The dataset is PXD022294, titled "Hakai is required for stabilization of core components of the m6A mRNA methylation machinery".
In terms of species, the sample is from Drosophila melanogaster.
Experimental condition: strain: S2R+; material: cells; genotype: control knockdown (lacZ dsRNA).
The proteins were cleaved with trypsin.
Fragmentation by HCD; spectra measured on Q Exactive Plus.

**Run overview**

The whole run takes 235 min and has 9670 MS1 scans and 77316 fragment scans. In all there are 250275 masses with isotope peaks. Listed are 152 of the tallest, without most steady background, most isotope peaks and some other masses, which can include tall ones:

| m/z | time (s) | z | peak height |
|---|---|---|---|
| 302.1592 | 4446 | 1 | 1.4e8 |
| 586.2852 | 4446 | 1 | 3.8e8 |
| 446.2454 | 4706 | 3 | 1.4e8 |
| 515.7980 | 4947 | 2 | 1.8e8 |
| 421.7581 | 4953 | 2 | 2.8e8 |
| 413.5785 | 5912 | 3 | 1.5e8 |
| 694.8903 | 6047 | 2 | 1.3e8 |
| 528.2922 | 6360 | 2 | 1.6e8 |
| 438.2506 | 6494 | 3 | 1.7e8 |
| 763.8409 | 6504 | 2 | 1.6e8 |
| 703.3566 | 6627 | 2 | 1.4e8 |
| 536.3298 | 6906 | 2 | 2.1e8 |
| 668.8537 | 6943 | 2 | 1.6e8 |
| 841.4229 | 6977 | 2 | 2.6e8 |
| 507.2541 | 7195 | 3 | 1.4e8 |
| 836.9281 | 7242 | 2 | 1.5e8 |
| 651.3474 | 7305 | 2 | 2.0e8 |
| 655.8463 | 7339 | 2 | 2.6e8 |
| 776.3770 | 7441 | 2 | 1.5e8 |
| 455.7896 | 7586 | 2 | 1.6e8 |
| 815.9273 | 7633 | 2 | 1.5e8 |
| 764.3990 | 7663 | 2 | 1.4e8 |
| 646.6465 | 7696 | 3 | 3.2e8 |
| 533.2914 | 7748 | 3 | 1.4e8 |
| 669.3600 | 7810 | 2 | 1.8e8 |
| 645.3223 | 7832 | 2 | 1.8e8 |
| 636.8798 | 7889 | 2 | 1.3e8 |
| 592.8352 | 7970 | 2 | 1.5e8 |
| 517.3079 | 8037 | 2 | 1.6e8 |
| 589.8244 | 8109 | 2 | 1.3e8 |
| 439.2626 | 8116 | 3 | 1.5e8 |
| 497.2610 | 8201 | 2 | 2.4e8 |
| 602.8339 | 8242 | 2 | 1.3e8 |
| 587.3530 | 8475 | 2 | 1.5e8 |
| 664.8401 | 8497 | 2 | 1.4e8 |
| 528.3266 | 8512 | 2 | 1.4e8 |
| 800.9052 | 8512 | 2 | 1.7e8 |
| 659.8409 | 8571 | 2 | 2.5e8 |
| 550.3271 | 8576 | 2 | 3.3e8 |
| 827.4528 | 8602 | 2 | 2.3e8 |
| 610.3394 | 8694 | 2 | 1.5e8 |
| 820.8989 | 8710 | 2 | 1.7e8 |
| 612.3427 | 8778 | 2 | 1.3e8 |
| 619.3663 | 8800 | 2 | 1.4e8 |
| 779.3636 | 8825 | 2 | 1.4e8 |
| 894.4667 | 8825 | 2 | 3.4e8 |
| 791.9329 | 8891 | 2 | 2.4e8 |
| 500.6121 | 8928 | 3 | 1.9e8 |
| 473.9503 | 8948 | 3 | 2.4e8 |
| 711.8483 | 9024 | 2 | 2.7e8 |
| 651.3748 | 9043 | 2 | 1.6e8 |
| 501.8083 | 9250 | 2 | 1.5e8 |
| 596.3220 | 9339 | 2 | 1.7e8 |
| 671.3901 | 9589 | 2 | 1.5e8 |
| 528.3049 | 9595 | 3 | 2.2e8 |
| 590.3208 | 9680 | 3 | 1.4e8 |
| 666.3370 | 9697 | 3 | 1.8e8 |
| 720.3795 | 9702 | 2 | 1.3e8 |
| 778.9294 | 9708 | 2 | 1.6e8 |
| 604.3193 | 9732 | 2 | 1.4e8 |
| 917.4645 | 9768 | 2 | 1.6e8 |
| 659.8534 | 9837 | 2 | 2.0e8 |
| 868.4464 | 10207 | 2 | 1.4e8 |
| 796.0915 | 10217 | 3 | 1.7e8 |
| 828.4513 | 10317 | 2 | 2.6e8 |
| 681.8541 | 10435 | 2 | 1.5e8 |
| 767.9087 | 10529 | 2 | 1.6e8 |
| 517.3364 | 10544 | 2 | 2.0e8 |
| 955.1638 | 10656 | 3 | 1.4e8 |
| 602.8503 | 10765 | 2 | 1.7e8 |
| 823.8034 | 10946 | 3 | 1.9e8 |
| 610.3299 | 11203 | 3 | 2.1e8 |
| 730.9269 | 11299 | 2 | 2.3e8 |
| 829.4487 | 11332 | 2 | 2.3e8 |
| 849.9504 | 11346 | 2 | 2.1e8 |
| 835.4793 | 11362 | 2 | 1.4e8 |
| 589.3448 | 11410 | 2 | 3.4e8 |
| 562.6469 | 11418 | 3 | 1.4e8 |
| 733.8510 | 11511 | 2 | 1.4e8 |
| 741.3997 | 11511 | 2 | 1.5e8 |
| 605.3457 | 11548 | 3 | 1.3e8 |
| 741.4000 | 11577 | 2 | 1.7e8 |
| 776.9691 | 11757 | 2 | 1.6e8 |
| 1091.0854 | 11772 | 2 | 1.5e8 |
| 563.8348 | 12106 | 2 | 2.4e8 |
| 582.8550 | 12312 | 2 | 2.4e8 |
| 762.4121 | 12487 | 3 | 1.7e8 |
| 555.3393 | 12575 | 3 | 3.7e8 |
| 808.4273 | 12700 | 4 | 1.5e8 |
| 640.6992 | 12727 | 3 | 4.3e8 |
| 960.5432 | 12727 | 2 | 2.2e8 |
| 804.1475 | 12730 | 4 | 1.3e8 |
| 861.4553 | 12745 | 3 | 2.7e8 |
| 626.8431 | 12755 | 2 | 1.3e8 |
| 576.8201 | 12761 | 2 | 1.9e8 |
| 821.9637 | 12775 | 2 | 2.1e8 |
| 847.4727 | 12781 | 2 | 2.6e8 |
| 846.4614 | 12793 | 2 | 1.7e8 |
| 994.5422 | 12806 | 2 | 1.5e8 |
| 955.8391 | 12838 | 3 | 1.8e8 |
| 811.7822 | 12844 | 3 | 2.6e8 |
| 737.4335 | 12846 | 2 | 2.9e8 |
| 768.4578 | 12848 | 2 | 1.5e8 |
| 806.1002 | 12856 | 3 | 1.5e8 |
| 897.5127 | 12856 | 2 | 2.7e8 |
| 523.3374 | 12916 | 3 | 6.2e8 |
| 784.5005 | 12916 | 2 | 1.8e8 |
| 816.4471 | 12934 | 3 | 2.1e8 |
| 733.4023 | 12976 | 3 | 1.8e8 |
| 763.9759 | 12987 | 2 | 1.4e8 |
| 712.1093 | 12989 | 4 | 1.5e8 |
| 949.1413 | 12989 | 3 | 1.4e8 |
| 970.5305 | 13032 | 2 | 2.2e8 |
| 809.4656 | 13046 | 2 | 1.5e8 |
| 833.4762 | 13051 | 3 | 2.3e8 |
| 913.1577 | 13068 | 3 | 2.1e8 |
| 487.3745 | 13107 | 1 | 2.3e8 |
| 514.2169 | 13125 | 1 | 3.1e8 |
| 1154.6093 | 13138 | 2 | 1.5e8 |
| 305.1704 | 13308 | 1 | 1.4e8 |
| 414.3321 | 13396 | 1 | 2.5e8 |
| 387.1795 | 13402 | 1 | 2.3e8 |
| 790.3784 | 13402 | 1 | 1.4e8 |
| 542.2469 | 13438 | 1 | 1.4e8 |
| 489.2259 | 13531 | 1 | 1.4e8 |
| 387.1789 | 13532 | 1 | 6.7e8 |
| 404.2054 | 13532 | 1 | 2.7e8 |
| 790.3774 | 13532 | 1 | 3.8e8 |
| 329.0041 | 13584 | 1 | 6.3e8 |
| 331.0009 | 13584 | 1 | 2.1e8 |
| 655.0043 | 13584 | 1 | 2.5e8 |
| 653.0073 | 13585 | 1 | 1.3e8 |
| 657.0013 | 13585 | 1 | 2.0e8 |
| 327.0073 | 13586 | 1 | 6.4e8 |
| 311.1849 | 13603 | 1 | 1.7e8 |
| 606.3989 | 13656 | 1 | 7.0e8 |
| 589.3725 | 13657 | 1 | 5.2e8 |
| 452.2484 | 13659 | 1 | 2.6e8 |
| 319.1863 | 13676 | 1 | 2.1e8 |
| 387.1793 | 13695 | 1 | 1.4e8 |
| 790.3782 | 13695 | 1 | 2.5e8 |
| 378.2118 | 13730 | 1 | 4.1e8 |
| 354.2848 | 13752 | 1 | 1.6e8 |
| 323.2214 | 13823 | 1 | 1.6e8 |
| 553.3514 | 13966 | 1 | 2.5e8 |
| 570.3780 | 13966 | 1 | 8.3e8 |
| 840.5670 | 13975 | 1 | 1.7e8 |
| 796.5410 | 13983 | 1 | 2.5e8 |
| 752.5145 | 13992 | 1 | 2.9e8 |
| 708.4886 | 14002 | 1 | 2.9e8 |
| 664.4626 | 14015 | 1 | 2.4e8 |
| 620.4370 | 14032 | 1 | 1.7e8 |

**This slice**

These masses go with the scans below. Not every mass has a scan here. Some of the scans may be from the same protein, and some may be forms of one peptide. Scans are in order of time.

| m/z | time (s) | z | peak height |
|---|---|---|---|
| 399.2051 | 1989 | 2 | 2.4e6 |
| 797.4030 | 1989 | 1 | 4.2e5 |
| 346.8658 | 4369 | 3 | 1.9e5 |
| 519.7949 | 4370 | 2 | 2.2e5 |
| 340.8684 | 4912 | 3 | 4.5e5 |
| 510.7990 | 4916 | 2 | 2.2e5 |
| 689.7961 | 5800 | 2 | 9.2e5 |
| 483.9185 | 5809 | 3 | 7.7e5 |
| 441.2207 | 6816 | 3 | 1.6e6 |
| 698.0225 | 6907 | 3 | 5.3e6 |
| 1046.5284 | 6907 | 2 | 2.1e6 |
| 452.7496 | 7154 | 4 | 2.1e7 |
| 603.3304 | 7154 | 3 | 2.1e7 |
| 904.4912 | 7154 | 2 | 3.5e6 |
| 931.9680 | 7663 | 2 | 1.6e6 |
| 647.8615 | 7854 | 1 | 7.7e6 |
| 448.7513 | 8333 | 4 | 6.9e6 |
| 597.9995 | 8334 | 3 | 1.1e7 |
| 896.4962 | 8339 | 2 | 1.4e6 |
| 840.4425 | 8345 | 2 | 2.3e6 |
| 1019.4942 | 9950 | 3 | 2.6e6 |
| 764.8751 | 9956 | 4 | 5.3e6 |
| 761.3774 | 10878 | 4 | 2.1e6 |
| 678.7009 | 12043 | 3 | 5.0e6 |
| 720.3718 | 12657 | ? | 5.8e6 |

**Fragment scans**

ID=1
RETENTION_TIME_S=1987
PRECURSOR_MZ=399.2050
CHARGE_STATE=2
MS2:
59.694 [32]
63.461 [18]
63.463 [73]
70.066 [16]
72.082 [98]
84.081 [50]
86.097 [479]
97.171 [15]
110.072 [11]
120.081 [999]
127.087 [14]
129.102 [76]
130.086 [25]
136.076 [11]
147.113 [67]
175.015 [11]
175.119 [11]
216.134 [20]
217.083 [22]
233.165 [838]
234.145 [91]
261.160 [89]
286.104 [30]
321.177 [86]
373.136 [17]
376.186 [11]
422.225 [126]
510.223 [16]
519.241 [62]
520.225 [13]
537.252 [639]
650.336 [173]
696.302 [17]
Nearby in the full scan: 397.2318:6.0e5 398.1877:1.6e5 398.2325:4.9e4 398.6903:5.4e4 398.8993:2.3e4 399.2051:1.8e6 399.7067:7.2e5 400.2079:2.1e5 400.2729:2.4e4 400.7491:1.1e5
Sequence: FIDTSSK (confidence 0.99)
Protein: Large ribosomal subunit protein uL3 (RpL3, O16797)
Matched peaks: 147.11 is y1 | 234.15 is y2 | 321.18 is y3 | 422.23 is y4 | 537.25 is y5 | 650.34 is y6 | 261.16 is b2 | 376.19 is b3 | 129.10 is y1-H2O | 130.09 is y1-NH3 | 216.13 is y2-H2O | 519.24 is y5-H2O | 520.23 is y5-NH3 | 233.17 is a2 | 217.08 is internal-DT | 84.08 is imm(K-NH3) | 86.10 is imm(L/I) | 120.08 is imm(F)

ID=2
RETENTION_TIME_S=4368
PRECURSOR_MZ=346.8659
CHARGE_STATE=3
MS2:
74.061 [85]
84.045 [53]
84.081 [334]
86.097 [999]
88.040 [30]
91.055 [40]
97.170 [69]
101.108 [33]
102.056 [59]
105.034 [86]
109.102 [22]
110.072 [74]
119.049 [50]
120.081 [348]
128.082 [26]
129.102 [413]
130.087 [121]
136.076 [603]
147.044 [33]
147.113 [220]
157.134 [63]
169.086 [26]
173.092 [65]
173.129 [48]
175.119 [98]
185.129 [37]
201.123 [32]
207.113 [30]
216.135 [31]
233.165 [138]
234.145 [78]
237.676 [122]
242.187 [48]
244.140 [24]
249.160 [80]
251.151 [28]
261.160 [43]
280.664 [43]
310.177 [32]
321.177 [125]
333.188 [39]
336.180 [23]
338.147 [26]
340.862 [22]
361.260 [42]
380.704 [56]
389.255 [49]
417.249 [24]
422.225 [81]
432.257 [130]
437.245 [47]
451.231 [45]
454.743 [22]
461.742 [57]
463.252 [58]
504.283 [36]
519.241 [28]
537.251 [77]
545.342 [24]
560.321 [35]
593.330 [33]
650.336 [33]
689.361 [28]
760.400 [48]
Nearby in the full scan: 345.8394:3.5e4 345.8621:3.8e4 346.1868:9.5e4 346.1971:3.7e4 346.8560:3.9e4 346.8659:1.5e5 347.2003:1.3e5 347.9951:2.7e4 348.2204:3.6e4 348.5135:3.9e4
Against scan 1, this peptide measures about 241.18 Da heavier. The peaks in common include that scan's y1, y2, y3, y4, y5 and y6.
Sequence: LKFIDTSSK (confidence 0.99)
Protein: Large ribosomal subunit protein uL3 (RpL3, O16797)
Matched peaks: 147.11 is y1 | 74.06 is y1++ | 234.15 is y2 | 321.18 is y3 | 422.23 is y4 | 537.25 is y5 | 650.34 is y6 | 463.25 is y8++ | 242.19 is b2 | 389.26 is b3 | 129.10 is y1-H2O | 130.09 is y1-NH3 | 216.14 is y2-H2O | 519.24 is y5-H2O | 454.74 is y8-NH3++ | 361.26 is a3 | 340.86 is p-H2O+++ | 233.17 is internal-FI-CO | 261.16 is internal-FI | 504.28 is internal-KFID | 84.08 is imm(K-NH3) | 86.10 is imm(L/I) | 88.04 is imm(D) | 101.11 is imm(K) | 120.08 is imm(F)

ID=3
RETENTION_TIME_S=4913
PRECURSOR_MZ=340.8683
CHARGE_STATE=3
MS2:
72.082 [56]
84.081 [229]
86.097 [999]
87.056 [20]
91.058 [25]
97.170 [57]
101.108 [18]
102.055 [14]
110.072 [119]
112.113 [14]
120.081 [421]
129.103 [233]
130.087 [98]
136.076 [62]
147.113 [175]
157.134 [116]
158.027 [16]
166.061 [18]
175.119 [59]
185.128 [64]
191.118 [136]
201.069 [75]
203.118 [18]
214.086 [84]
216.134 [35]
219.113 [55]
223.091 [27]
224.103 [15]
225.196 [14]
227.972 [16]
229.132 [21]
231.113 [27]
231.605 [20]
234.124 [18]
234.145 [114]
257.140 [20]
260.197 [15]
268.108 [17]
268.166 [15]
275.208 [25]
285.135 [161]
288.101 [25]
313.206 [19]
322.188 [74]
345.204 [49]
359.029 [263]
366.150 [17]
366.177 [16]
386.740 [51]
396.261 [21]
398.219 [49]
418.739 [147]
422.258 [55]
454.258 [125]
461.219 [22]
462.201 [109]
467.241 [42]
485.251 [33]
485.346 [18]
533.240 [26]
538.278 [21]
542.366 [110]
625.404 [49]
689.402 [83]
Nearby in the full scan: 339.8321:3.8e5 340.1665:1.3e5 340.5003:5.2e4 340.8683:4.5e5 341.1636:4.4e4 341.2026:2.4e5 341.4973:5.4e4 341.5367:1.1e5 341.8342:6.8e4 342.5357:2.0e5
Sequence: LAFM[Oxidation]GPLKK (confidence 0.99)
Protein: Large ribosomal subunit protein uL3 (RpL3, O16797)
Matched peaks: 147.11 is y1 | 275.21 is y2 | 485.35 is y4 | 542.37 is y5 | 689.40 is y6 | 345.20 is y6++ | 418.74 is y7++ | 454.26 is y8++ | 185.13 is b2 | 129.10 is y1-H2O | 130.09 is y1-NH3 | 625.40 is y6-CH4SO | 313.21 is y6-CH4SO++ | 386.74 is y7-CH4SO++ | 422.26 is y8-CH4SO++ | 461.22 is b4-H2O | 157.13 is a2 | 191.12 is internal-AF-CO | 219.11 is internal-AF | 268.17 is internal-GPL | 366.15 is internal-AFM[Oxidation] | 396.26 is internal-GPLK | 84.08 is imm(K-NH3) | 86.10 is imm(L/I) | 101.11 is imm(K) | 120.08 is imm(F)
Probable second peptide in the scan: FHISAC[Nethylmaleimide]SK (3+, m/z 339.83): 234.15 is y2 | 285.14 is b2 | 398.22 is b3 | 462.20 is y3 | 485.25 is b4 | 533.24 is y4

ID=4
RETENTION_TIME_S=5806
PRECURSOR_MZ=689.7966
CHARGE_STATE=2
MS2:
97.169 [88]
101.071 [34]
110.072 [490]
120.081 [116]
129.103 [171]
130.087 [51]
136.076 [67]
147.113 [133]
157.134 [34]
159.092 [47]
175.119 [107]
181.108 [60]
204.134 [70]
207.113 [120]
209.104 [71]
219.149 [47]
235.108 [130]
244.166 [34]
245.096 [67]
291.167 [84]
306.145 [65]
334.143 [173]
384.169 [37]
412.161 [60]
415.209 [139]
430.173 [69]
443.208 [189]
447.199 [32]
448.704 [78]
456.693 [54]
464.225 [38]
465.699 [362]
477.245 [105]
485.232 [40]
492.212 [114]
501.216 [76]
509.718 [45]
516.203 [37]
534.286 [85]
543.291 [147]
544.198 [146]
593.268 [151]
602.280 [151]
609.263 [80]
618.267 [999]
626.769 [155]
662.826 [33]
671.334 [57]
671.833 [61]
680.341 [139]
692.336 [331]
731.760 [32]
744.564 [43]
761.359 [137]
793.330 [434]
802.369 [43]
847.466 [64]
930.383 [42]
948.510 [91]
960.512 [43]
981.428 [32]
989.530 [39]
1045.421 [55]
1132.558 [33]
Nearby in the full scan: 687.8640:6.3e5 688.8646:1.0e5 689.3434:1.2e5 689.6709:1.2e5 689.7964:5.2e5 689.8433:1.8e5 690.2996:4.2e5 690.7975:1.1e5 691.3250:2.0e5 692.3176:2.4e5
Sequence: none found

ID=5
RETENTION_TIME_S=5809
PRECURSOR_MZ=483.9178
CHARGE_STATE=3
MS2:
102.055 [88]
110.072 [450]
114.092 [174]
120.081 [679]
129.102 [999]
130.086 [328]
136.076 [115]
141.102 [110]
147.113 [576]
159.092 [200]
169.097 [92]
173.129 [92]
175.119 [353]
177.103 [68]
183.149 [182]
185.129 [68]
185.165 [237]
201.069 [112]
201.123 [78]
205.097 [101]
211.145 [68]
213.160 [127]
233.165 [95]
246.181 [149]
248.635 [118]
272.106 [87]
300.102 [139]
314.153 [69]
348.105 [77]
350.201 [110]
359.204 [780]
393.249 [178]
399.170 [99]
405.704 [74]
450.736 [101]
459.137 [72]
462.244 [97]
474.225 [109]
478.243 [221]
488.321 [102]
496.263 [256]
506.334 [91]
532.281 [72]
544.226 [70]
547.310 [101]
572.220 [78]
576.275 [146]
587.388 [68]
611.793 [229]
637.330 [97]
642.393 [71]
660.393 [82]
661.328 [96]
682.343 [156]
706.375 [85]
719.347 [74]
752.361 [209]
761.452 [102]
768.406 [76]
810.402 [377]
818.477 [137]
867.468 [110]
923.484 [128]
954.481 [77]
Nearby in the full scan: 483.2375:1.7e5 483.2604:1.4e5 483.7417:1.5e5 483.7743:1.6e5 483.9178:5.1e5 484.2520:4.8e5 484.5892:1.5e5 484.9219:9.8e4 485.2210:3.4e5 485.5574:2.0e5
Sequence: KVAC[Nethylmaleimide]IGAWHPSR (confidence 0.99)
Protein: Large ribosomal subunit protein uL3 (RpL3, O16797)
Matched peaks: 175.12 is y1 | 359.20 is y3 | 496.26 is y4 | 248.64 is y4++ | 682.34 is y5 | 810.40 is y7 | 405.70 is y7++ | 923.48 is y8 | 462.24 is y8++ | 576.28 is y9++ | 611.79 is y10++ | 661.33 is y11++ | 768.41 is b7 | 954.48 is b8 | 211.15 is b2-NH3 | 141.10 is b3-H2O++ | 478.24 is p-NH3+++ | 399.17 is internal-VAC[Nethylmaleimide] | 110.07 is imm(H) | 159.09 is imm(W)

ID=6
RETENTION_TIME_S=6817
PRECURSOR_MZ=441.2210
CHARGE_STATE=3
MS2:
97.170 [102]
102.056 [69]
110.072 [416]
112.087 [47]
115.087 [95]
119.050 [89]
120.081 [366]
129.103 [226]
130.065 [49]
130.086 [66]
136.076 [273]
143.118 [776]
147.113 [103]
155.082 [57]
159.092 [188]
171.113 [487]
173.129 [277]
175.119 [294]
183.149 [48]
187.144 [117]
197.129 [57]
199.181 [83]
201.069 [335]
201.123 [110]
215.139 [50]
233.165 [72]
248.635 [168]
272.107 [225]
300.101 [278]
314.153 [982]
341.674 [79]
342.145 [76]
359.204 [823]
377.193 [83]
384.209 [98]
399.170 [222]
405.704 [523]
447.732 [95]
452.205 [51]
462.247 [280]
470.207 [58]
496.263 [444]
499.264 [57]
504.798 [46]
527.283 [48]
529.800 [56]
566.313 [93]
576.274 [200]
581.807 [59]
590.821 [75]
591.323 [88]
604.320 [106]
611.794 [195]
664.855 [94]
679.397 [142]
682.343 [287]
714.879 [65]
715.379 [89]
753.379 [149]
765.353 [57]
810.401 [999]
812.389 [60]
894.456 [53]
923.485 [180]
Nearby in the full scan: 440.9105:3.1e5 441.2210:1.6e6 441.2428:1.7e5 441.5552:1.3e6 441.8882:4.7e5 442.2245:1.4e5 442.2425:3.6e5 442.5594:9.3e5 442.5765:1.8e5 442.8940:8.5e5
Against scan 5, the neutral mass is about 128.09 Da lighter. The peaks in common include scan 5's y4++, y5, y7, y7++, y8, y8++, y9++ and y10++.
Sequence: VAC[Nethylmaleimide]IGAWHPSR (confidence 0.99)
Protein: Large ribosomal subunit protein uL3 (RpL3, O16797)
Matched peaks: 175.12 is y1 | 359.20 is y3 | 496.26 is y4 | 248.64 is y4++ | 682.34 is y5 | 341.67 is y5++ | 753.38 is y6 | 377.19 is y6++ | 810.40 is y7 | 405.70 is y7++ | 923.49 is y8 | 462.25 is y8++ | 576.27 is y9++ | 611.79 is y10++ | 171.11 is b2 | 399.17 is b3 | 143.12 is a2 | 272.11 is internal-AC[Nethylmaleimide]-CO | 300.10 is internal-AC[Nethylmaleimide] | 452.21 is internal-GAWH | 470.21 is internal-AC[Nethylmaleimide]IG | 110.07 is imm(H) | 112.09 is imm(R-NH3) | 159.09 is imm(W)

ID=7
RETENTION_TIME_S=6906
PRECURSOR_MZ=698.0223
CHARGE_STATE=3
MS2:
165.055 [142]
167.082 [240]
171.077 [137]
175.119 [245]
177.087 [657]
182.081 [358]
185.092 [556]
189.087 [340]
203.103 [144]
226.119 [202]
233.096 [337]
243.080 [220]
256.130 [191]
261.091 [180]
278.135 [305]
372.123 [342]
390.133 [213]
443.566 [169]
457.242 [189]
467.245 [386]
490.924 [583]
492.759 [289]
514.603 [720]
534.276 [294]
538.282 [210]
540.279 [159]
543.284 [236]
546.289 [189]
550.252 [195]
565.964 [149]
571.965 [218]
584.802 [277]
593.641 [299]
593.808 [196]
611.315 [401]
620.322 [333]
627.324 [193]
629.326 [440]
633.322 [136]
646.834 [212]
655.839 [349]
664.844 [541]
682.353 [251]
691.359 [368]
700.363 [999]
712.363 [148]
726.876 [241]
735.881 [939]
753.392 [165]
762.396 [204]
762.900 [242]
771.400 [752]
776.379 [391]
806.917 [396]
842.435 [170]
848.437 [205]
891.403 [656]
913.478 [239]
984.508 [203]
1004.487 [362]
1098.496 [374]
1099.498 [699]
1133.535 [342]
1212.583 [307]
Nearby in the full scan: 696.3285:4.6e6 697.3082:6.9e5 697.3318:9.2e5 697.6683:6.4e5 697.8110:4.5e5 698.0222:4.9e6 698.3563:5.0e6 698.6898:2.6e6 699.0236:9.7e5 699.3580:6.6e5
Sequence: DRLKEEAAATTAAAAAATTTSA (confidence 0.99)
Protein: Large ribosomal subunit protein uL3 (RpL3, O16797)
Matched peaks: 177.09 is y2 | 278.14 is y3 | 771.40 is b6 | 842.44 is b7 | 913.48 is b8 | 457.24 is b8++ | 984.51 is b9 | 492.76 is b9++ | 543.28 is b10++ | 593.81 is b11++ | 629.33 is b12++ | 664.84 is b13++ | 700.36 is b14++ | 735.88 is b15++ | 806.92 is b17++ | 753.39 is b6-H2O | 534.28 is b10-H2O++ | 584.80 is b11-H2O++ | 620.32 is b12-H2O++ | 655.84 is b13-H2O++ | 691.36 is b14-H2O++ | 726.88 is b15-H2O++ | 762.40 is b16-H2O++ | 848.44 is b18-H2O++ | 171.08 is internal-TS-H2O | 185.09 is internal-TT-H2O | 189.09 is internal-TS | 203.10 is internal-TT | 762.90 is b16-H2O++ M+1

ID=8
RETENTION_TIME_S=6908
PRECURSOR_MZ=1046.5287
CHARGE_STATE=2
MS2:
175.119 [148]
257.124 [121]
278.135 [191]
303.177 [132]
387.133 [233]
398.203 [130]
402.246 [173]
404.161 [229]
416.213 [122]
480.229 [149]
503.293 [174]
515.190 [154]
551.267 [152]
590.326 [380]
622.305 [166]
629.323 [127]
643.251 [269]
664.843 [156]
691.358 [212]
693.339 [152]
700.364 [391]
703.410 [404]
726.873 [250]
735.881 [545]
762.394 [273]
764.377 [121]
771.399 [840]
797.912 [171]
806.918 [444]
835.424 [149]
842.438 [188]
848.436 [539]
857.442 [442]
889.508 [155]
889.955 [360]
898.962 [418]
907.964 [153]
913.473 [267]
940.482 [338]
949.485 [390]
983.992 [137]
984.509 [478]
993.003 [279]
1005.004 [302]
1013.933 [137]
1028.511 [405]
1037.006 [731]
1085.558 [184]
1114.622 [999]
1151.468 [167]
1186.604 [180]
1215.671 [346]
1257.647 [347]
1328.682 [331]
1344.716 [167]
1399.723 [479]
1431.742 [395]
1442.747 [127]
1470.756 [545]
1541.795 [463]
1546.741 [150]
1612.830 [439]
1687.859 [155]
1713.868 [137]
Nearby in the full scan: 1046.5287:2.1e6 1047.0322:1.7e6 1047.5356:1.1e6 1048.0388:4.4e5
Same neutral mass as scan 7, at another charge and at about the same time. Shared peaks include that scan's b8, b9, b12++, b13++, b14++, b15++, b17++ and y3.
Sequence: DRLKEEAAATTAAAAAATTTSA (confidence 0.99)
Protein: Large ribosomal subunit protein uL3 (RpL3, O16797)
Matched peaks: 278.14 is y3 | 480.23 is y5 | 551.27 is y6 | 622.31 is y7 | 693.34 is y8 | 764.38 is y9 | 835.42 is y10 | 771.40 is b6 | 842.44 is b7 | 913.47 is b8 | 984.51 is b9 | 1085.56 is b10 | 1186.60 is b11 | 1257.65 is b12 | 629.32 is b12++ | 1328.68 is b13 | 664.84 is b13++ | 1399.72 is b14 | 700.36 is b14++ | 1470.76 is b15 | 735.88 is b15++ | 1541.80 is b16 | 1612.83 is b17 | 806.92 is b17++ | 1713.87 is b18 | 857.44 is b18++ | 907.96 is b19++ | 691.36 is b14-H2O++ | 726.87 is b15-H2O++ | 762.39 is b16-H2O++ | 797.91 is b17-H2O++ | 848.44 is b18-H2O++ | 898.96 is b19-H2O++ | 949.49 is b20-H2O++ | 993.00 is b21-H2O++

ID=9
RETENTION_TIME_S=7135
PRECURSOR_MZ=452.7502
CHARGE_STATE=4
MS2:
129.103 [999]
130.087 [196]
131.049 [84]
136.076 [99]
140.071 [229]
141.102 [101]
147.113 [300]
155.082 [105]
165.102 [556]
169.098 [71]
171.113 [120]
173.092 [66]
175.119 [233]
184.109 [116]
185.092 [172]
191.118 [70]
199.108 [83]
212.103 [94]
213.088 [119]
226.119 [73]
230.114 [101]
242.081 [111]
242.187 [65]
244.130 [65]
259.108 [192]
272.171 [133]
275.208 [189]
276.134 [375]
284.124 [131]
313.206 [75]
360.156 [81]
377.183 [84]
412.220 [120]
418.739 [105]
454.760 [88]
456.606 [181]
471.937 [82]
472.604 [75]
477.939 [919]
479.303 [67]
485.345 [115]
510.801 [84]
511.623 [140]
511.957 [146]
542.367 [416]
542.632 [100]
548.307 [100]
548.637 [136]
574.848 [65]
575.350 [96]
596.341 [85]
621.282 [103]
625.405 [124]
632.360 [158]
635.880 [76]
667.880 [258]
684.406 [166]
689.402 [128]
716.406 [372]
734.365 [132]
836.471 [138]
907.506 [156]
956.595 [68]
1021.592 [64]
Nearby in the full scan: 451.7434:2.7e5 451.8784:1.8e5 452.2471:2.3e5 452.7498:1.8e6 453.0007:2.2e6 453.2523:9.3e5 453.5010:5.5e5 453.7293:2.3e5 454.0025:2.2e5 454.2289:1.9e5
Against scan 3, the neutral mass is about 787.39 Da heavier. The peaks in common include that scan's y1, y2, y4, y5, y6 and y7++.
Sequence: FQTPADKLAFM[Oxidation]GPLKK (confidence 0.99)
Protein: Large ribosomal subunit protein uL3 (RpL3, O16797)
Matched peaks: 147.11 is y1 | 275.21 is y2 | 485.35 is y4 | 542.37 is y5 | 689.40 is y6 | 836.47 is y7 | 418.74 is y7++ | 907.51 is y8 | 510.80 is y9++ | 574.85 is y10++ | 632.36 is y11++ | 667.88 is y12++ | 716.41 is y13++ | 477.94 is y13+++ | 511.62 is y14+++ | 276.13 is b2 | 377.18 is b3 | 129.10 is y1-H2O | 130.09 is y1-NH3 | 625.41 is y6-CH4SO | 956.60 is y9-CH4SO | 635.88 is y12-CH4SO++ | 684.41 is y13-CH4SO++ | 259.11 is b2-NH3 | 360.16 is b3-NH3 | 141.10 is internal-PA-CO | 155.08 is internal-GP | 169.10 is internal-PA | 171.11 is internal-TP-CO | 199.11 is internal-TP | 212.10 is internal-QT-H2O | 230.11 is internal-QT | 242.19 is internal-KL | 244.13 is internal-DK | 284.12 is internal-PAD | 412.22 is internal-PADK | 596.34 is internal-PADKLA | 511.96 is y14+++ M+1

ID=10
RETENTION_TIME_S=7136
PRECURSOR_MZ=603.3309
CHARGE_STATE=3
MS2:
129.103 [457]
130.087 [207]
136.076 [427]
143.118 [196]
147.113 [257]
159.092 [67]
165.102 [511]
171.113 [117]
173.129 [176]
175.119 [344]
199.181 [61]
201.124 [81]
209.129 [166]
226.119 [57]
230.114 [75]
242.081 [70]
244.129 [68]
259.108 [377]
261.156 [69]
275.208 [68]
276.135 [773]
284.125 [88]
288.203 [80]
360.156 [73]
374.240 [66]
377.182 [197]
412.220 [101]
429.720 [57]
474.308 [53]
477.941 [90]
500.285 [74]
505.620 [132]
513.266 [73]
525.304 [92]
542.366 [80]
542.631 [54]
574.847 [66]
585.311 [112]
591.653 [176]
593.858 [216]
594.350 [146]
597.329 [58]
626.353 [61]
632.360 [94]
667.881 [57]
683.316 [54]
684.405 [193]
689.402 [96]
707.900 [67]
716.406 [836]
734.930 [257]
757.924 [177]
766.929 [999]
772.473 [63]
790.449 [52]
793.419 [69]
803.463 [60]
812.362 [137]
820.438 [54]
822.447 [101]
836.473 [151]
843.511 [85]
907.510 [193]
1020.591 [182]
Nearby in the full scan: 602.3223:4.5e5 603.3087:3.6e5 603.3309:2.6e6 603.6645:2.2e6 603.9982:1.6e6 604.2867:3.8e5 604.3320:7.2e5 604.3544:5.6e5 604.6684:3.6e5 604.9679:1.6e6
Same neutral mass as scan 9, at another charge and at about the same time. Recurring here: scan 9's y6, y7, y8, y10++, y11++, y12++, y13++ and y13+++.
Sequence: FQTPADKLAFM[Oxidation]GPLKK (confidence 0.99)
Protein: Large ribosomal subunit protein uL3 (RpL3, O16797)
Matched peaks: 147.11 is y1 | 275.21 is y2 | 542.37 is y5 | 689.40 is y6 | 836.47 is y7 | 907.51 is y8 | 1020.59 is y9 | 574.85 is y10++ | 632.36 is y11++ | 667.88 is y12++ | 716.41 is y13++ | 477.94 is y13+++ | 766.93 is y14++ | 276.14 is b2 | 377.18 is b3 | 129.10 is y1-H2O | 130.09 is y1-NH3 | 772.47 is y7-CH4SO | 843.51 is y8-CH4SO | 684.41 is y13-CH4SO++ | 734.93 is y14-CH4SO++ | 757.92 is y14-H2O++ | 259.11 is b2-NH3 | 360.16 is b3-NH3 | 597.33 is p-H2O+++ | 230.11 is internal-QT | 244.13 is internal-DK | 284.13 is internal-PAD | 412.22 is internal-PADK | 525.30 is internal-PADKL

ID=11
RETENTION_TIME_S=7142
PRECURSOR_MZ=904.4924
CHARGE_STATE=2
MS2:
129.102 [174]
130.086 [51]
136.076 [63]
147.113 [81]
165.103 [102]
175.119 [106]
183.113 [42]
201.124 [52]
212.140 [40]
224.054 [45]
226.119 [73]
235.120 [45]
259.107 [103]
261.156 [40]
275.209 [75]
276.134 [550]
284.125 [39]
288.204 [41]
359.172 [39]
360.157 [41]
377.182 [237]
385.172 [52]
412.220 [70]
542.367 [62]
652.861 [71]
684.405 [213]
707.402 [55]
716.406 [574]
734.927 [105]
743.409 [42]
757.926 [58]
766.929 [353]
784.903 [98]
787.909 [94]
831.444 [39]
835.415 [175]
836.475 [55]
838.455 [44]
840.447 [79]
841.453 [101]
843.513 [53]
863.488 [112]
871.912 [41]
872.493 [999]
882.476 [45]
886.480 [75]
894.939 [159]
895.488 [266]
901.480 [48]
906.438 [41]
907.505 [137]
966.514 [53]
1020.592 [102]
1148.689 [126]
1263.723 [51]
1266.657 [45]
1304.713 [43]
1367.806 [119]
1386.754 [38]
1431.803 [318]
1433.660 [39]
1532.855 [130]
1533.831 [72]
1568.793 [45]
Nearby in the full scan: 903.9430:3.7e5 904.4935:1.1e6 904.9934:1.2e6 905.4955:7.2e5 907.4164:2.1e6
The same neutral mass as scan 10, at another charge and at about the same time. The peaks in common include that scan's y1, y2, y5, y7, y8, y9, y13++ and y14++.
Sequence: FQTPADKLAFM[Oxidation]GPLKK (confidence 0.99)
Protein: Large ribosomal subunit protein uL3 (RpL3, O16797)
Matched peaks: 147.11 is y1 | 275.21 is y2 | 542.37 is y5 | 836.48 is y7 | 907.51 is y8 | 1020.59 is y9 | 1148.69 is y10 | 1263.72 is y11 | 1431.80 is y13 | 716.41 is y13++ | 1532.86 is y14 | 766.93 is y14++ | 276.13 is b2 | 377.18 is b3 | 901.48 is b8 | 831.44 is b15++ | 129.10 is y1-H2O | 130.09 is y1-NH3 | 843.51 is y8-CH4SO | 1367.81 is y13-CH4SO | 684.41 is y13-CH4SO++ | 707.40 is y13-H2O++ | 734.93 is y14-CH4SO++ | 757.93 is y14-H2O++ | 259.11 is b2-NH3 | 359.17 is b3-H2O | 360.16 is b3-NH3 | 872.49 is p-CH4SO++ | 895.49 is p-H2O++ | 284.13 is internal-PAD | 385.17 is internal-TPAD | 412.22 is internal-PADK

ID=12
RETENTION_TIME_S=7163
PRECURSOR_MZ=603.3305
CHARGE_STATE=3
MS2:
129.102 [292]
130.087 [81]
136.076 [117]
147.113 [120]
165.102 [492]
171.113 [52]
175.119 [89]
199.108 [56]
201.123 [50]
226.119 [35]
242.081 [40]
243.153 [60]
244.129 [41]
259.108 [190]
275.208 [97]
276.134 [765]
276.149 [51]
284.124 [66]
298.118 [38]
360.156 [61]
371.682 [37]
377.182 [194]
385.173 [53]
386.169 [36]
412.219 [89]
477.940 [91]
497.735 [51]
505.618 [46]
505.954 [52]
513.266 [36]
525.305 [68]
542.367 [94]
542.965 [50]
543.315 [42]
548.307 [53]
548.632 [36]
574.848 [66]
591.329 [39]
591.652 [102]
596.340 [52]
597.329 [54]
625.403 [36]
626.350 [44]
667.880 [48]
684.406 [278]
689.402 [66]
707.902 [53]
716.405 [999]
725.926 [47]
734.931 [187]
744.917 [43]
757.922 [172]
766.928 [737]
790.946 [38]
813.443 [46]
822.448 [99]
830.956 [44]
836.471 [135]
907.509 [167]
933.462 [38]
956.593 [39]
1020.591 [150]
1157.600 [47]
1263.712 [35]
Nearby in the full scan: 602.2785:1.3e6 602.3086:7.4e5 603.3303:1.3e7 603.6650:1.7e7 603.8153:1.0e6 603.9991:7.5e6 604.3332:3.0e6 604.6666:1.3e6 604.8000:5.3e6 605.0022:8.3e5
The same neutral mass as scan 11, at another charge and at about the same time. The peaks in common include scan 11's y2, y5, y7, y8, y9, y11, y13++ and y14++.
Sequence: FQTPADKLAFM[Oxidation]GPLKK (confidence 0.99)
Protein: Large ribosomal subunit protein uL3 (RpL3, O16797)
Matched peaks: 147.11 is y1 | 275.21 is y2 | 542.37 is y5 | 689.40 is y6 | 836.47 is y7 | 907.51 is y8 | 1020.59 is y9 | 574.85 is y10++ | 1263.71 is y11 | 667.88 is y12++ | 716.41 is y13++ | 477.94 is y13+++ | 766.93 is y14++ | 830.96 is y15++ | 276.13 is b2 | 377.18 is b3 | 129.10 is y1-H2O | 130.09 is y1-NH3 | 625.40 is y6-CH4SO | 956.59 is y9-CH4SO | 684.41 is y13-CH4SO++ | 734.93 is y14-CH4SO++ | 757.92 is y14-H2O++ | 259.11 is b2-NH3 | 360.16 is b3-NH3 | 597.33 is p-H2O+++ | 171.11 is internal-TP-CO | 199.11 is internal-TP | 244.13 is internal-DK | 284.12 is internal-PAD | 385.17 is internal-TPAD | 412.22 is internal-PADK | 525.31 is internal-PADKL | 596.34 is internal-PADKLA

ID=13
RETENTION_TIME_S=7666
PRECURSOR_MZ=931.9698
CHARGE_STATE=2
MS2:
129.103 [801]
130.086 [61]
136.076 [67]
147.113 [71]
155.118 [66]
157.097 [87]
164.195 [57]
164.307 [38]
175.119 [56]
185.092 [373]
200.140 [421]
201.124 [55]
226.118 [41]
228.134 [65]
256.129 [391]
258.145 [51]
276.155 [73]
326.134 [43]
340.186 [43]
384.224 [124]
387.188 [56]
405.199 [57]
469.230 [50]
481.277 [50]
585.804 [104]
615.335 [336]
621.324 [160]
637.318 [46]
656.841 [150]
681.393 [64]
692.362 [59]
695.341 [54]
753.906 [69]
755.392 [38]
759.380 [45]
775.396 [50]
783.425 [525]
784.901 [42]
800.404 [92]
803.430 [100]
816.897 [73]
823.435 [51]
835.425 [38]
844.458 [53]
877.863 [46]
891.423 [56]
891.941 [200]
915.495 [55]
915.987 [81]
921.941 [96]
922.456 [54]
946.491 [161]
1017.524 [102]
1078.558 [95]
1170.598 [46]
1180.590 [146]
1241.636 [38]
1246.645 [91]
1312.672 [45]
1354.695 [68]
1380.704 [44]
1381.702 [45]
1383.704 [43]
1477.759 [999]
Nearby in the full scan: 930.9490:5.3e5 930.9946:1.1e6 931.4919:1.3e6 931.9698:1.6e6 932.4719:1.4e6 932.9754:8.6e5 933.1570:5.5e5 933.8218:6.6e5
Sequence: unassigned

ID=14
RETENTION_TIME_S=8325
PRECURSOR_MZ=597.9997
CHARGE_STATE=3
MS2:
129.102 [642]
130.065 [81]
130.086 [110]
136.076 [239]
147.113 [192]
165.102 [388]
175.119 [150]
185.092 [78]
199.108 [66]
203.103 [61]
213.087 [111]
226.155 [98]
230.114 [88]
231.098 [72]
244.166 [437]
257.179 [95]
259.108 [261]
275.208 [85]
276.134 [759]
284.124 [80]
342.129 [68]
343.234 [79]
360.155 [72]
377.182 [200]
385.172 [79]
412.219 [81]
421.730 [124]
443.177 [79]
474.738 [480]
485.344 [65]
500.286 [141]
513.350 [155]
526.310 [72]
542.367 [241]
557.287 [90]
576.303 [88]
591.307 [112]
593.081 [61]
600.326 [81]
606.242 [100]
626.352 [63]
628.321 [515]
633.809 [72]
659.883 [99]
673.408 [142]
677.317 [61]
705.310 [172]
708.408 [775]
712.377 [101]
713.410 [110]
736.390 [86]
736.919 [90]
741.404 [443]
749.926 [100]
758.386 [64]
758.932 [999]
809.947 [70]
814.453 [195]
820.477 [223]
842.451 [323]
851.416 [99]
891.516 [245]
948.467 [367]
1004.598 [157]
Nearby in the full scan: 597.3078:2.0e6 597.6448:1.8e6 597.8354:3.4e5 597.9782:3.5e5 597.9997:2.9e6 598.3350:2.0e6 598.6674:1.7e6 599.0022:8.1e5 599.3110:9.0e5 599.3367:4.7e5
Against scan 12, the neutral mass is about 15.99 Da lighter. Recurring here: that scan's b2, b3, y1, y2 and y5. Moved by the same mass, divided by the ion's charge: scan 12's y6 to 673.41, y7 to 820.48, y8 to 891.52, y9 to 1004.60, y12++ to 659.88.
Sequence: FQTPADKLAFMGPLKK (confidence 0.99)
Protein: Large ribosomal subunit protein uL3 (RpL3, O16797)
Matched peaks: 147.11 is y1 | 275.21 is y2 | 485.34 is y4 | 542.37 is y5 | 673.41 is y6 | 820.48 is y7 | 891.52 is y8 | 1004.60 is y9 | 659.88 is y12++ | 708.41 is y13++ | 758.93 is y14++ | 276.13 is b2 | 377.18 is b3 | 129.10 is y1-H2O | 130.09 is y1-NH3 | 749.93 is y14-H2O++ | 259.11 is b2-NH3 | 360.16 is b3-NH3 | 199.11 is internal-TP | 230.11 is internal-QT | 284.12 is internal-PAD | 385.17 is internal-TPAD | 412.22 is internal-PADK

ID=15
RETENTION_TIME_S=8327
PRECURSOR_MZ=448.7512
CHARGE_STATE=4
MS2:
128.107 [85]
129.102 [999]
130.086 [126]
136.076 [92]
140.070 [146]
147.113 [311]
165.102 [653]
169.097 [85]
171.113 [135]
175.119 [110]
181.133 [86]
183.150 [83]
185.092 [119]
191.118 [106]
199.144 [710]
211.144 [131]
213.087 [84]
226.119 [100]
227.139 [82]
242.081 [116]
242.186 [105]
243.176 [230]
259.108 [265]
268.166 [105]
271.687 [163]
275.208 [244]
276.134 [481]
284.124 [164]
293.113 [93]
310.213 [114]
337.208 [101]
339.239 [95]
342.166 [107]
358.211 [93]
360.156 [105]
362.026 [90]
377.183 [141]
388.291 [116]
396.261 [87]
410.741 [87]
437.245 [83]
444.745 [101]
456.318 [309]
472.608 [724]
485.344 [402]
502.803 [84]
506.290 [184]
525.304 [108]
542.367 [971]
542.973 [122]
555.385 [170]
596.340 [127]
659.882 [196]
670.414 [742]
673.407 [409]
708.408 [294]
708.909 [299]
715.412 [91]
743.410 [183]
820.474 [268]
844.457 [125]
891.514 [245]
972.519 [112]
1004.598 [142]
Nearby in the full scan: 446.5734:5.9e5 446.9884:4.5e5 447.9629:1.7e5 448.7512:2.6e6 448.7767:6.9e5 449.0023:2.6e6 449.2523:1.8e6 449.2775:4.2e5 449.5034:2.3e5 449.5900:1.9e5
The same neutral mass as scan 14, in a different charge state and at about the same time. Shared peaks include that scan's y4, y5, y6, y7, y8, y9, y12++ and y13++.
Sequence: FQTPADKLAFMGPLKK (confidence 0.99)
Protein: Large ribosomal subunit protein uL3 (RpL3, O16797)
Matched peaks: 147.11 is y1 | 275.21 is y2 | 388.29 is y3 | 485.34 is y4 | 243.18 is y4++ | 542.37 is y5 | 271.69 is y5++ | 673.41 is y6 | 337.21 is y6++ | 820.47 is y7 | 410.74 is y7++ | 891.51 is y8 | 1004.60 is y9 | 502.80 is y9++ | 659.88 is y12++ | 708.41 is y13++ | 472.61 is y13+++ | 506.29 is y14+++ | 276.13 is b2 | 377.18 is b3 | 972.52 is b9 | 129.10 is y1-H2O | 130.09 is y1-NH3 | 259.11 is b2-NH3 | 360.16 is b3-NH3 | 169.10 is internal-PA | 183.15 is internal-PL-CO | 211.14 is internal-PL | 242.19 is internal-KL | 268.17 is internal-GPL | 284.12 is internal-PAD | 339.24 is internal-PLK | 396.26 is internal-GPLK | 525.30 is internal-PADKL | 596.34 is internal-PADKLA | 708.91 is y13++ M+1

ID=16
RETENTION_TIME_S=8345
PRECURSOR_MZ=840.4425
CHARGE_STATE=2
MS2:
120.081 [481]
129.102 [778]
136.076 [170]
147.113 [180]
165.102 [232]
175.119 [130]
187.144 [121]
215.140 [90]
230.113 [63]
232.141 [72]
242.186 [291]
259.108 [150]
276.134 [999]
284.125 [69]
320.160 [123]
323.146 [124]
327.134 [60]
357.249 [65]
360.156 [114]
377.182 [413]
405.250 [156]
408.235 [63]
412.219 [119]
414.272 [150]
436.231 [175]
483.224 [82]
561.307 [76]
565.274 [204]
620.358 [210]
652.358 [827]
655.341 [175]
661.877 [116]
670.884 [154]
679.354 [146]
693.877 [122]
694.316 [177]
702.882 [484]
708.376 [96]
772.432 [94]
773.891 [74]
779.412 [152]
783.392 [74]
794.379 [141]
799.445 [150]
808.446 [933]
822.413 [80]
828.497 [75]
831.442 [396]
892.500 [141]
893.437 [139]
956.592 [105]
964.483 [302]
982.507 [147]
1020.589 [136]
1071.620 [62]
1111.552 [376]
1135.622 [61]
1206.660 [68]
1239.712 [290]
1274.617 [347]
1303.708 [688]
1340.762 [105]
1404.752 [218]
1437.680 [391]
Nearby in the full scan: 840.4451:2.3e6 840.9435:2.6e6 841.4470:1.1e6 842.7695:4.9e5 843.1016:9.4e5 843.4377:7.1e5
Against scan 12, the neutral mass is about 128.10 Da lighter. Shared peaks include that scan's b2, b3 and y1. Shifted by that mass: scan 12's y5 to 414.27 (y4 here), y6 to 561.31 (y5 here), y7 to 708.38 (y6 here), y8 to 779.41 (y7 here), y9 to 892.50 (y8 here).
Sequence: FQTPADKLAFM[Oxidation]GPLK (confidence 0.99)
Protein: Large ribosomal subunit protein uL3 (RpL3, O16797)
Matched peaks: 147.11 is y1 | 357.25 is y3 | 414.27 is y4 | 561.31 is y5 | 708.38 is y6 | 779.41 is y7 | 892.50 is y8 | 1020.59 is y9 | 1135.62 is y10 | 1206.66 is y11 | 1303.71 is y12 | 652.36 is y12++ | 1404.75 is y13 | 702.88 is y13++ | 276.13 is b2 | 377.18 is b3 | 129.10 is y1-H2O | 242.19 is y2-H2O | 828.50 is y8-CH4SO | 956.59 is y9-CH4SO | 1071.62 is y10-CH4SO | 1239.71 is y12-CH4SO | 620.36 is y12-CH4SO++ | 1340.76 is y13-CH4SO | 670.88 is y13-CH4SO++ | 693.88 is y13-H2O++ | 259.11 is b2-NH3 | 360.16 is b3-NH3 | 808.45 is p-CH4SO++ | 831.44 is p-H2O++ | 230.11 is internal-QT | 284.13 is internal-PAD | 412.22 is internal-PADK | 120.08 is imm(F)

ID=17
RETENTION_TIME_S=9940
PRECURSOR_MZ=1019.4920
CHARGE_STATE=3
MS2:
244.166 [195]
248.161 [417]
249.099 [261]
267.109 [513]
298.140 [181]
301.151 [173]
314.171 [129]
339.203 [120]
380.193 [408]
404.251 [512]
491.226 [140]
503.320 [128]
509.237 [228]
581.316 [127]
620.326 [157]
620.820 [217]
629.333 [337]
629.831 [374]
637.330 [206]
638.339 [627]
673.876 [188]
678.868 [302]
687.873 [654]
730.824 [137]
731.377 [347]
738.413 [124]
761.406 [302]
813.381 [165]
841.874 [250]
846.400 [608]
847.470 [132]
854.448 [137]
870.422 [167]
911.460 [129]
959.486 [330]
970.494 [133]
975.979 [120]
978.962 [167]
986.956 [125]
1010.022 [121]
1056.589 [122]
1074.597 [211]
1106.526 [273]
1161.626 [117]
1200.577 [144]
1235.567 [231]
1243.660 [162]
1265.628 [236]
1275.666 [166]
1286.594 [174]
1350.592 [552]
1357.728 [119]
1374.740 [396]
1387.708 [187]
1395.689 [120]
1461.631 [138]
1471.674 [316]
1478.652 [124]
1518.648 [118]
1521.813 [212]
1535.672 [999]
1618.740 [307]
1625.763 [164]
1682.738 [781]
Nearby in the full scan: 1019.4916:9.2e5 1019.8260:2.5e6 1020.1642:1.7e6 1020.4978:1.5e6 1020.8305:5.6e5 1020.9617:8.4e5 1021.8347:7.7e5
Sequence: EHLEKPIQVSNVFGQDEM[Oxidation]IDC[Nethylmaleimide]VGVTK (confidence 0.99)
Protein: Large ribosomal subunit protein uL3 (RpL3, O16797)
Matched peaks: 248.16 is y2 | 404.25 is y4 | 503.32 is y5 | 731.38 is y6 | 846.40 is y7 | 959.49 is y8 | 1106.53 is y9 | 1235.57 is y10 | 1350.59 is y11 | 1478.65 is y12 | 1535.67 is y13 | 1682.74 is y14 | 841.87 is y14++ | 1395.69 is y24++ | 267.11 is b2 | 380.19 is b3 | 509.24 is b4 | 637.33 is b5 | 847.47 is b7 | 1074.60 is b9 | 1161.63 is b10 | 581.32 is b10++ | 1275.67 is b11 | 638.34 is b11++ | 1374.74 is b12 | 687.87 is b12++ | 1521.81 is b13 | 761.41 is b13++ | 911.46 is b16++ | 975.98 is b17++ | 1286.59 is y11-CH4SO | 1461.63 is y12-NH3 | 730.82 is y12-H2O++ | 1471.67 is y13-CH4SO | 1518.65 is y13-NH3 | 1618.74 is y14-CH4SO | 1265.63 is y22-H2O++ | 249.10 is b2-H2O | 491.23 is b4-H2O | 1056.59 is b9-H2O | 629.33 is b11-H2O++ | 629.83 is b11-NH3++ | 678.87 is b12-H2O++ | 301.15 is internal-VSN | 339.20 is internal-PIQ

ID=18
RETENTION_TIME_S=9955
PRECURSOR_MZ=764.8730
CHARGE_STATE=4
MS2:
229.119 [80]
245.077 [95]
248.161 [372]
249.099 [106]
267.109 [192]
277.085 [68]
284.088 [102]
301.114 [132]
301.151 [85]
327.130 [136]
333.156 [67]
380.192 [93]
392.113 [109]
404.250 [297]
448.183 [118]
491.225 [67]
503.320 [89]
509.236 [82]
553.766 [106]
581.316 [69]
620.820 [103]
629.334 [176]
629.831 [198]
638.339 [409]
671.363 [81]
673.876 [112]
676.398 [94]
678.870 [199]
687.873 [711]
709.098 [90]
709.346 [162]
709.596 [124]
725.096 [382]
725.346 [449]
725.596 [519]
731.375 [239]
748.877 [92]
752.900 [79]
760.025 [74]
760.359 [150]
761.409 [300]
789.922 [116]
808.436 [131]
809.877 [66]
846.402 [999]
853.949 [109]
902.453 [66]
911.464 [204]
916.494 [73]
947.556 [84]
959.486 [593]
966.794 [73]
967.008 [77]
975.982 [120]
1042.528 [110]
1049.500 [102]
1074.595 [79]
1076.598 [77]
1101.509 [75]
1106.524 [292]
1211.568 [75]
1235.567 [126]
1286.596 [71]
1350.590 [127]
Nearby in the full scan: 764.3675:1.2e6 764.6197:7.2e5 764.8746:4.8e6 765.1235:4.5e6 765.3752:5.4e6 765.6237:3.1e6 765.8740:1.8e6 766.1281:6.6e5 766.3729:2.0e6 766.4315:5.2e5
Same neutral mass as scan 17, at another charge and at about the same time. The peaks in common include scan 17's y4, y5, y6, y7, y8, y9, y10 and y11.
Sequence: EHLEKPIQVSNVFGQDEM[Oxidation]IDC[Nethylmaleimide]VGVTK (confidence 0.99)
Protein: Large ribosomal subunit protein uL3 (RpL3, O16797)
Matched peaks: 248.16 is y2 | 404.25 is y4 | 503.32 is y5 | 731.38 is y6 | 846.40 is y7 | 959.49 is y8 | 1106.52 is y9 | 553.77 is y9++ | 1235.57 is y10 | 1350.59 is y11 | 267.11 is b2 | 380.19 is b3 | 509.24 is b4 | 1074.60 is b9 | 581.32 is b10++ | 638.34 is b11++ | 687.87 is b12++ | 761.41 is b13++ | 789.92 is b14++ | 853.95 is b15++ | 911.46 is b16++ | 975.98 is b17++ | 1049.50 is b18++ | 1042.53 is y9-CH4SO | 1286.60 is y11-CH4SO | 249.10 is b2-H2O | 491.23 is b4-H2O | 629.33 is b11-H2O++ | 629.83 is b11-NH3++ | 678.87 is b12-H2O++ | 752.90 is b13-NH3++ | 902.45 is b16-H2O++ | 748.88 is p-CH4SO++++ | 229.12 is internal-ID | 245.08 is internal-DE | 277.09 is internal-EM[Oxidation] | 301.11 is internal-GQD | 301.15 is internal-VSN | 333.16 is internal-FGQ | 392.11 is internal-DEM[Oxidation] | 448.18 is internal-FGQD

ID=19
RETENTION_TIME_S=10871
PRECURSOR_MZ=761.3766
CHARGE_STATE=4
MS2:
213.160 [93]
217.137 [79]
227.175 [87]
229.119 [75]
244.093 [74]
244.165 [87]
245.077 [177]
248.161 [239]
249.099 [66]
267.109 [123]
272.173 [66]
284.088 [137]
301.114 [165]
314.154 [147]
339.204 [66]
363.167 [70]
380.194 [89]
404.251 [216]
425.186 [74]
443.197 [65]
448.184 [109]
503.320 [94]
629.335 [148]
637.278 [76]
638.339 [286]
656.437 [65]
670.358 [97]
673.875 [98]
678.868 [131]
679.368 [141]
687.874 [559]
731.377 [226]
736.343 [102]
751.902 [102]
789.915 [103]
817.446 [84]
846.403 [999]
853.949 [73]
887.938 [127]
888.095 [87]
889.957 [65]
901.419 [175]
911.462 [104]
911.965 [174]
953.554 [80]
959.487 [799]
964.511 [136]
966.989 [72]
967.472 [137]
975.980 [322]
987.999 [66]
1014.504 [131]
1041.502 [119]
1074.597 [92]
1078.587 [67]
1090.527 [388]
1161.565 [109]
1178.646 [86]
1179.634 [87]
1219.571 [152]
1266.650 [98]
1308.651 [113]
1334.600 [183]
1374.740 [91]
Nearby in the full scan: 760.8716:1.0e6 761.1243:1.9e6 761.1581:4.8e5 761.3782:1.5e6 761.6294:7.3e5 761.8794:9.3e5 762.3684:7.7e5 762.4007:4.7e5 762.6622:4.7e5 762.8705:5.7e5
Sequence: EHLEKPIQVSNVFGQDEMIDC[Nethylmaleimide]VGVTK with an M+2 precursor (confidence 0.99)
Protein: Large ribosomal subunit protein uL3 (RpL3, O16797)
Matched peaks: 248.16 is y2 | 404.25 is y4 | 503.32 is y5 | 731.38 is y6 | 846.40 is y7 | 959.49 is y8 | 1090.53 is y9 | 1219.57 is y10 | 1334.60 is y11 | 267.11 is b2 | 380.19 is b3 | 1074.60 is b9 | 638.34 is b11++ | 1374.74 is b12 | 687.87 is b12++ | 789.92 is b14++ | 853.95 is b15++ | 911.46 is b16++ | 975.98 is b17++ | 1041.50 is b18++ | 249.10 is b2-H2O | 629.34 is b11-H2O++ | 678.87 is b12-H2O++ | 967.47 is b17-NH3++ | 229.12 is internal-ID | 244.09 is internal-QD | 245.08 is internal-DE | 301.11 is internal-GQD | 339.20 is internal-PIQ | 448.18 is internal-FGQD | 679.37 is b12-H2O++ M+1 | 911.97 is b16++ M+1

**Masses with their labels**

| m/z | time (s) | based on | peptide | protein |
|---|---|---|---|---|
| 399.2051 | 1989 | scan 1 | FIDTSSK | RpL3 |
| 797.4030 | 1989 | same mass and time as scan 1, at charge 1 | FIDTSSK | RpL3 |
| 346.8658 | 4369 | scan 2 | LKFIDTSSK | RpL3 |
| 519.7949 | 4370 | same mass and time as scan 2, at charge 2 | LKFIDTSSK | RpL3 |
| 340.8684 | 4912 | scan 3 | LAFM[Oxidation]GPLKK | RpL3 |
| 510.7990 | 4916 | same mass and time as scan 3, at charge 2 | LAFM[Oxidation]GPLKK | RpL3 |
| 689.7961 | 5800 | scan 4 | unknown | - |
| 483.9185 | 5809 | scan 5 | KVAC[Nethylmaleimide]IGAWHPSR | RpL3 |
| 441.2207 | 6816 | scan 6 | VAC[Nethylmaleimide]IGAWHPSR | RpL3 |
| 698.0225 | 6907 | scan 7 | DRLKEEAAATTAAAAAATTTSA | RpL3 |
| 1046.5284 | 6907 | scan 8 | DRLKEEAAATTAAAAAATTTSA | RpL3 |
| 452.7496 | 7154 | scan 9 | FQTPADKLAFM[Oxidation]GPLKK | RpL3 |
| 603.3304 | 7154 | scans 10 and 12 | FQTPADKLAFM[Oxidation]GPLKK | RpL3 |
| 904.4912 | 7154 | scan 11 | FQTPADKLAFM[Oxidation]GPLKK | RpL3 |
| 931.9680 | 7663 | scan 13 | unknown | - |
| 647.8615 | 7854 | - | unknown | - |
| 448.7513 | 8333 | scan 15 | FQTPADKLAFMGPLKK | RpL3 |
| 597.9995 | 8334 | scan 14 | FQTPADKLAFMGPLKK | RpL3 |
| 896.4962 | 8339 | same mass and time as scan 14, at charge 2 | FQTPADKLAFMGPLKK | RpL3 |
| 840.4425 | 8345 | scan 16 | FQTPADKLAFM[Oxidation]GPLK | RpL3 |
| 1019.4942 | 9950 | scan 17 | EHLEKPIQVSNVFGQDEM[Oxidation]IDC[Nethylmaleimide]VGVTK | RpL3 |
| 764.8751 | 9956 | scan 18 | EHLEKPIQVSNVFGQDEM[Oxidation]IDC[Nethylmaleimide]VGVTK | RpL3 |
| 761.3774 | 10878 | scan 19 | EHLEKPIQVSNVFGQDEMIDC[Nethylmaleimide]VGVTK with an M+2 precursor | RpL3 |
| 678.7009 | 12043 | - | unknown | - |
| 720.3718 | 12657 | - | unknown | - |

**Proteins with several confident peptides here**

- Scans 1, 2, 3, 5, 6, 7, 8, 9, 10, 11, 12, 14, 15, 16, 17, 18 and 19: 9 peptides of Large ribosomal subunit protein uL3 (RpL3, O16797). These scans cover residues 199-224, 250-261, 365-373 and 379-416 of its 416 residues.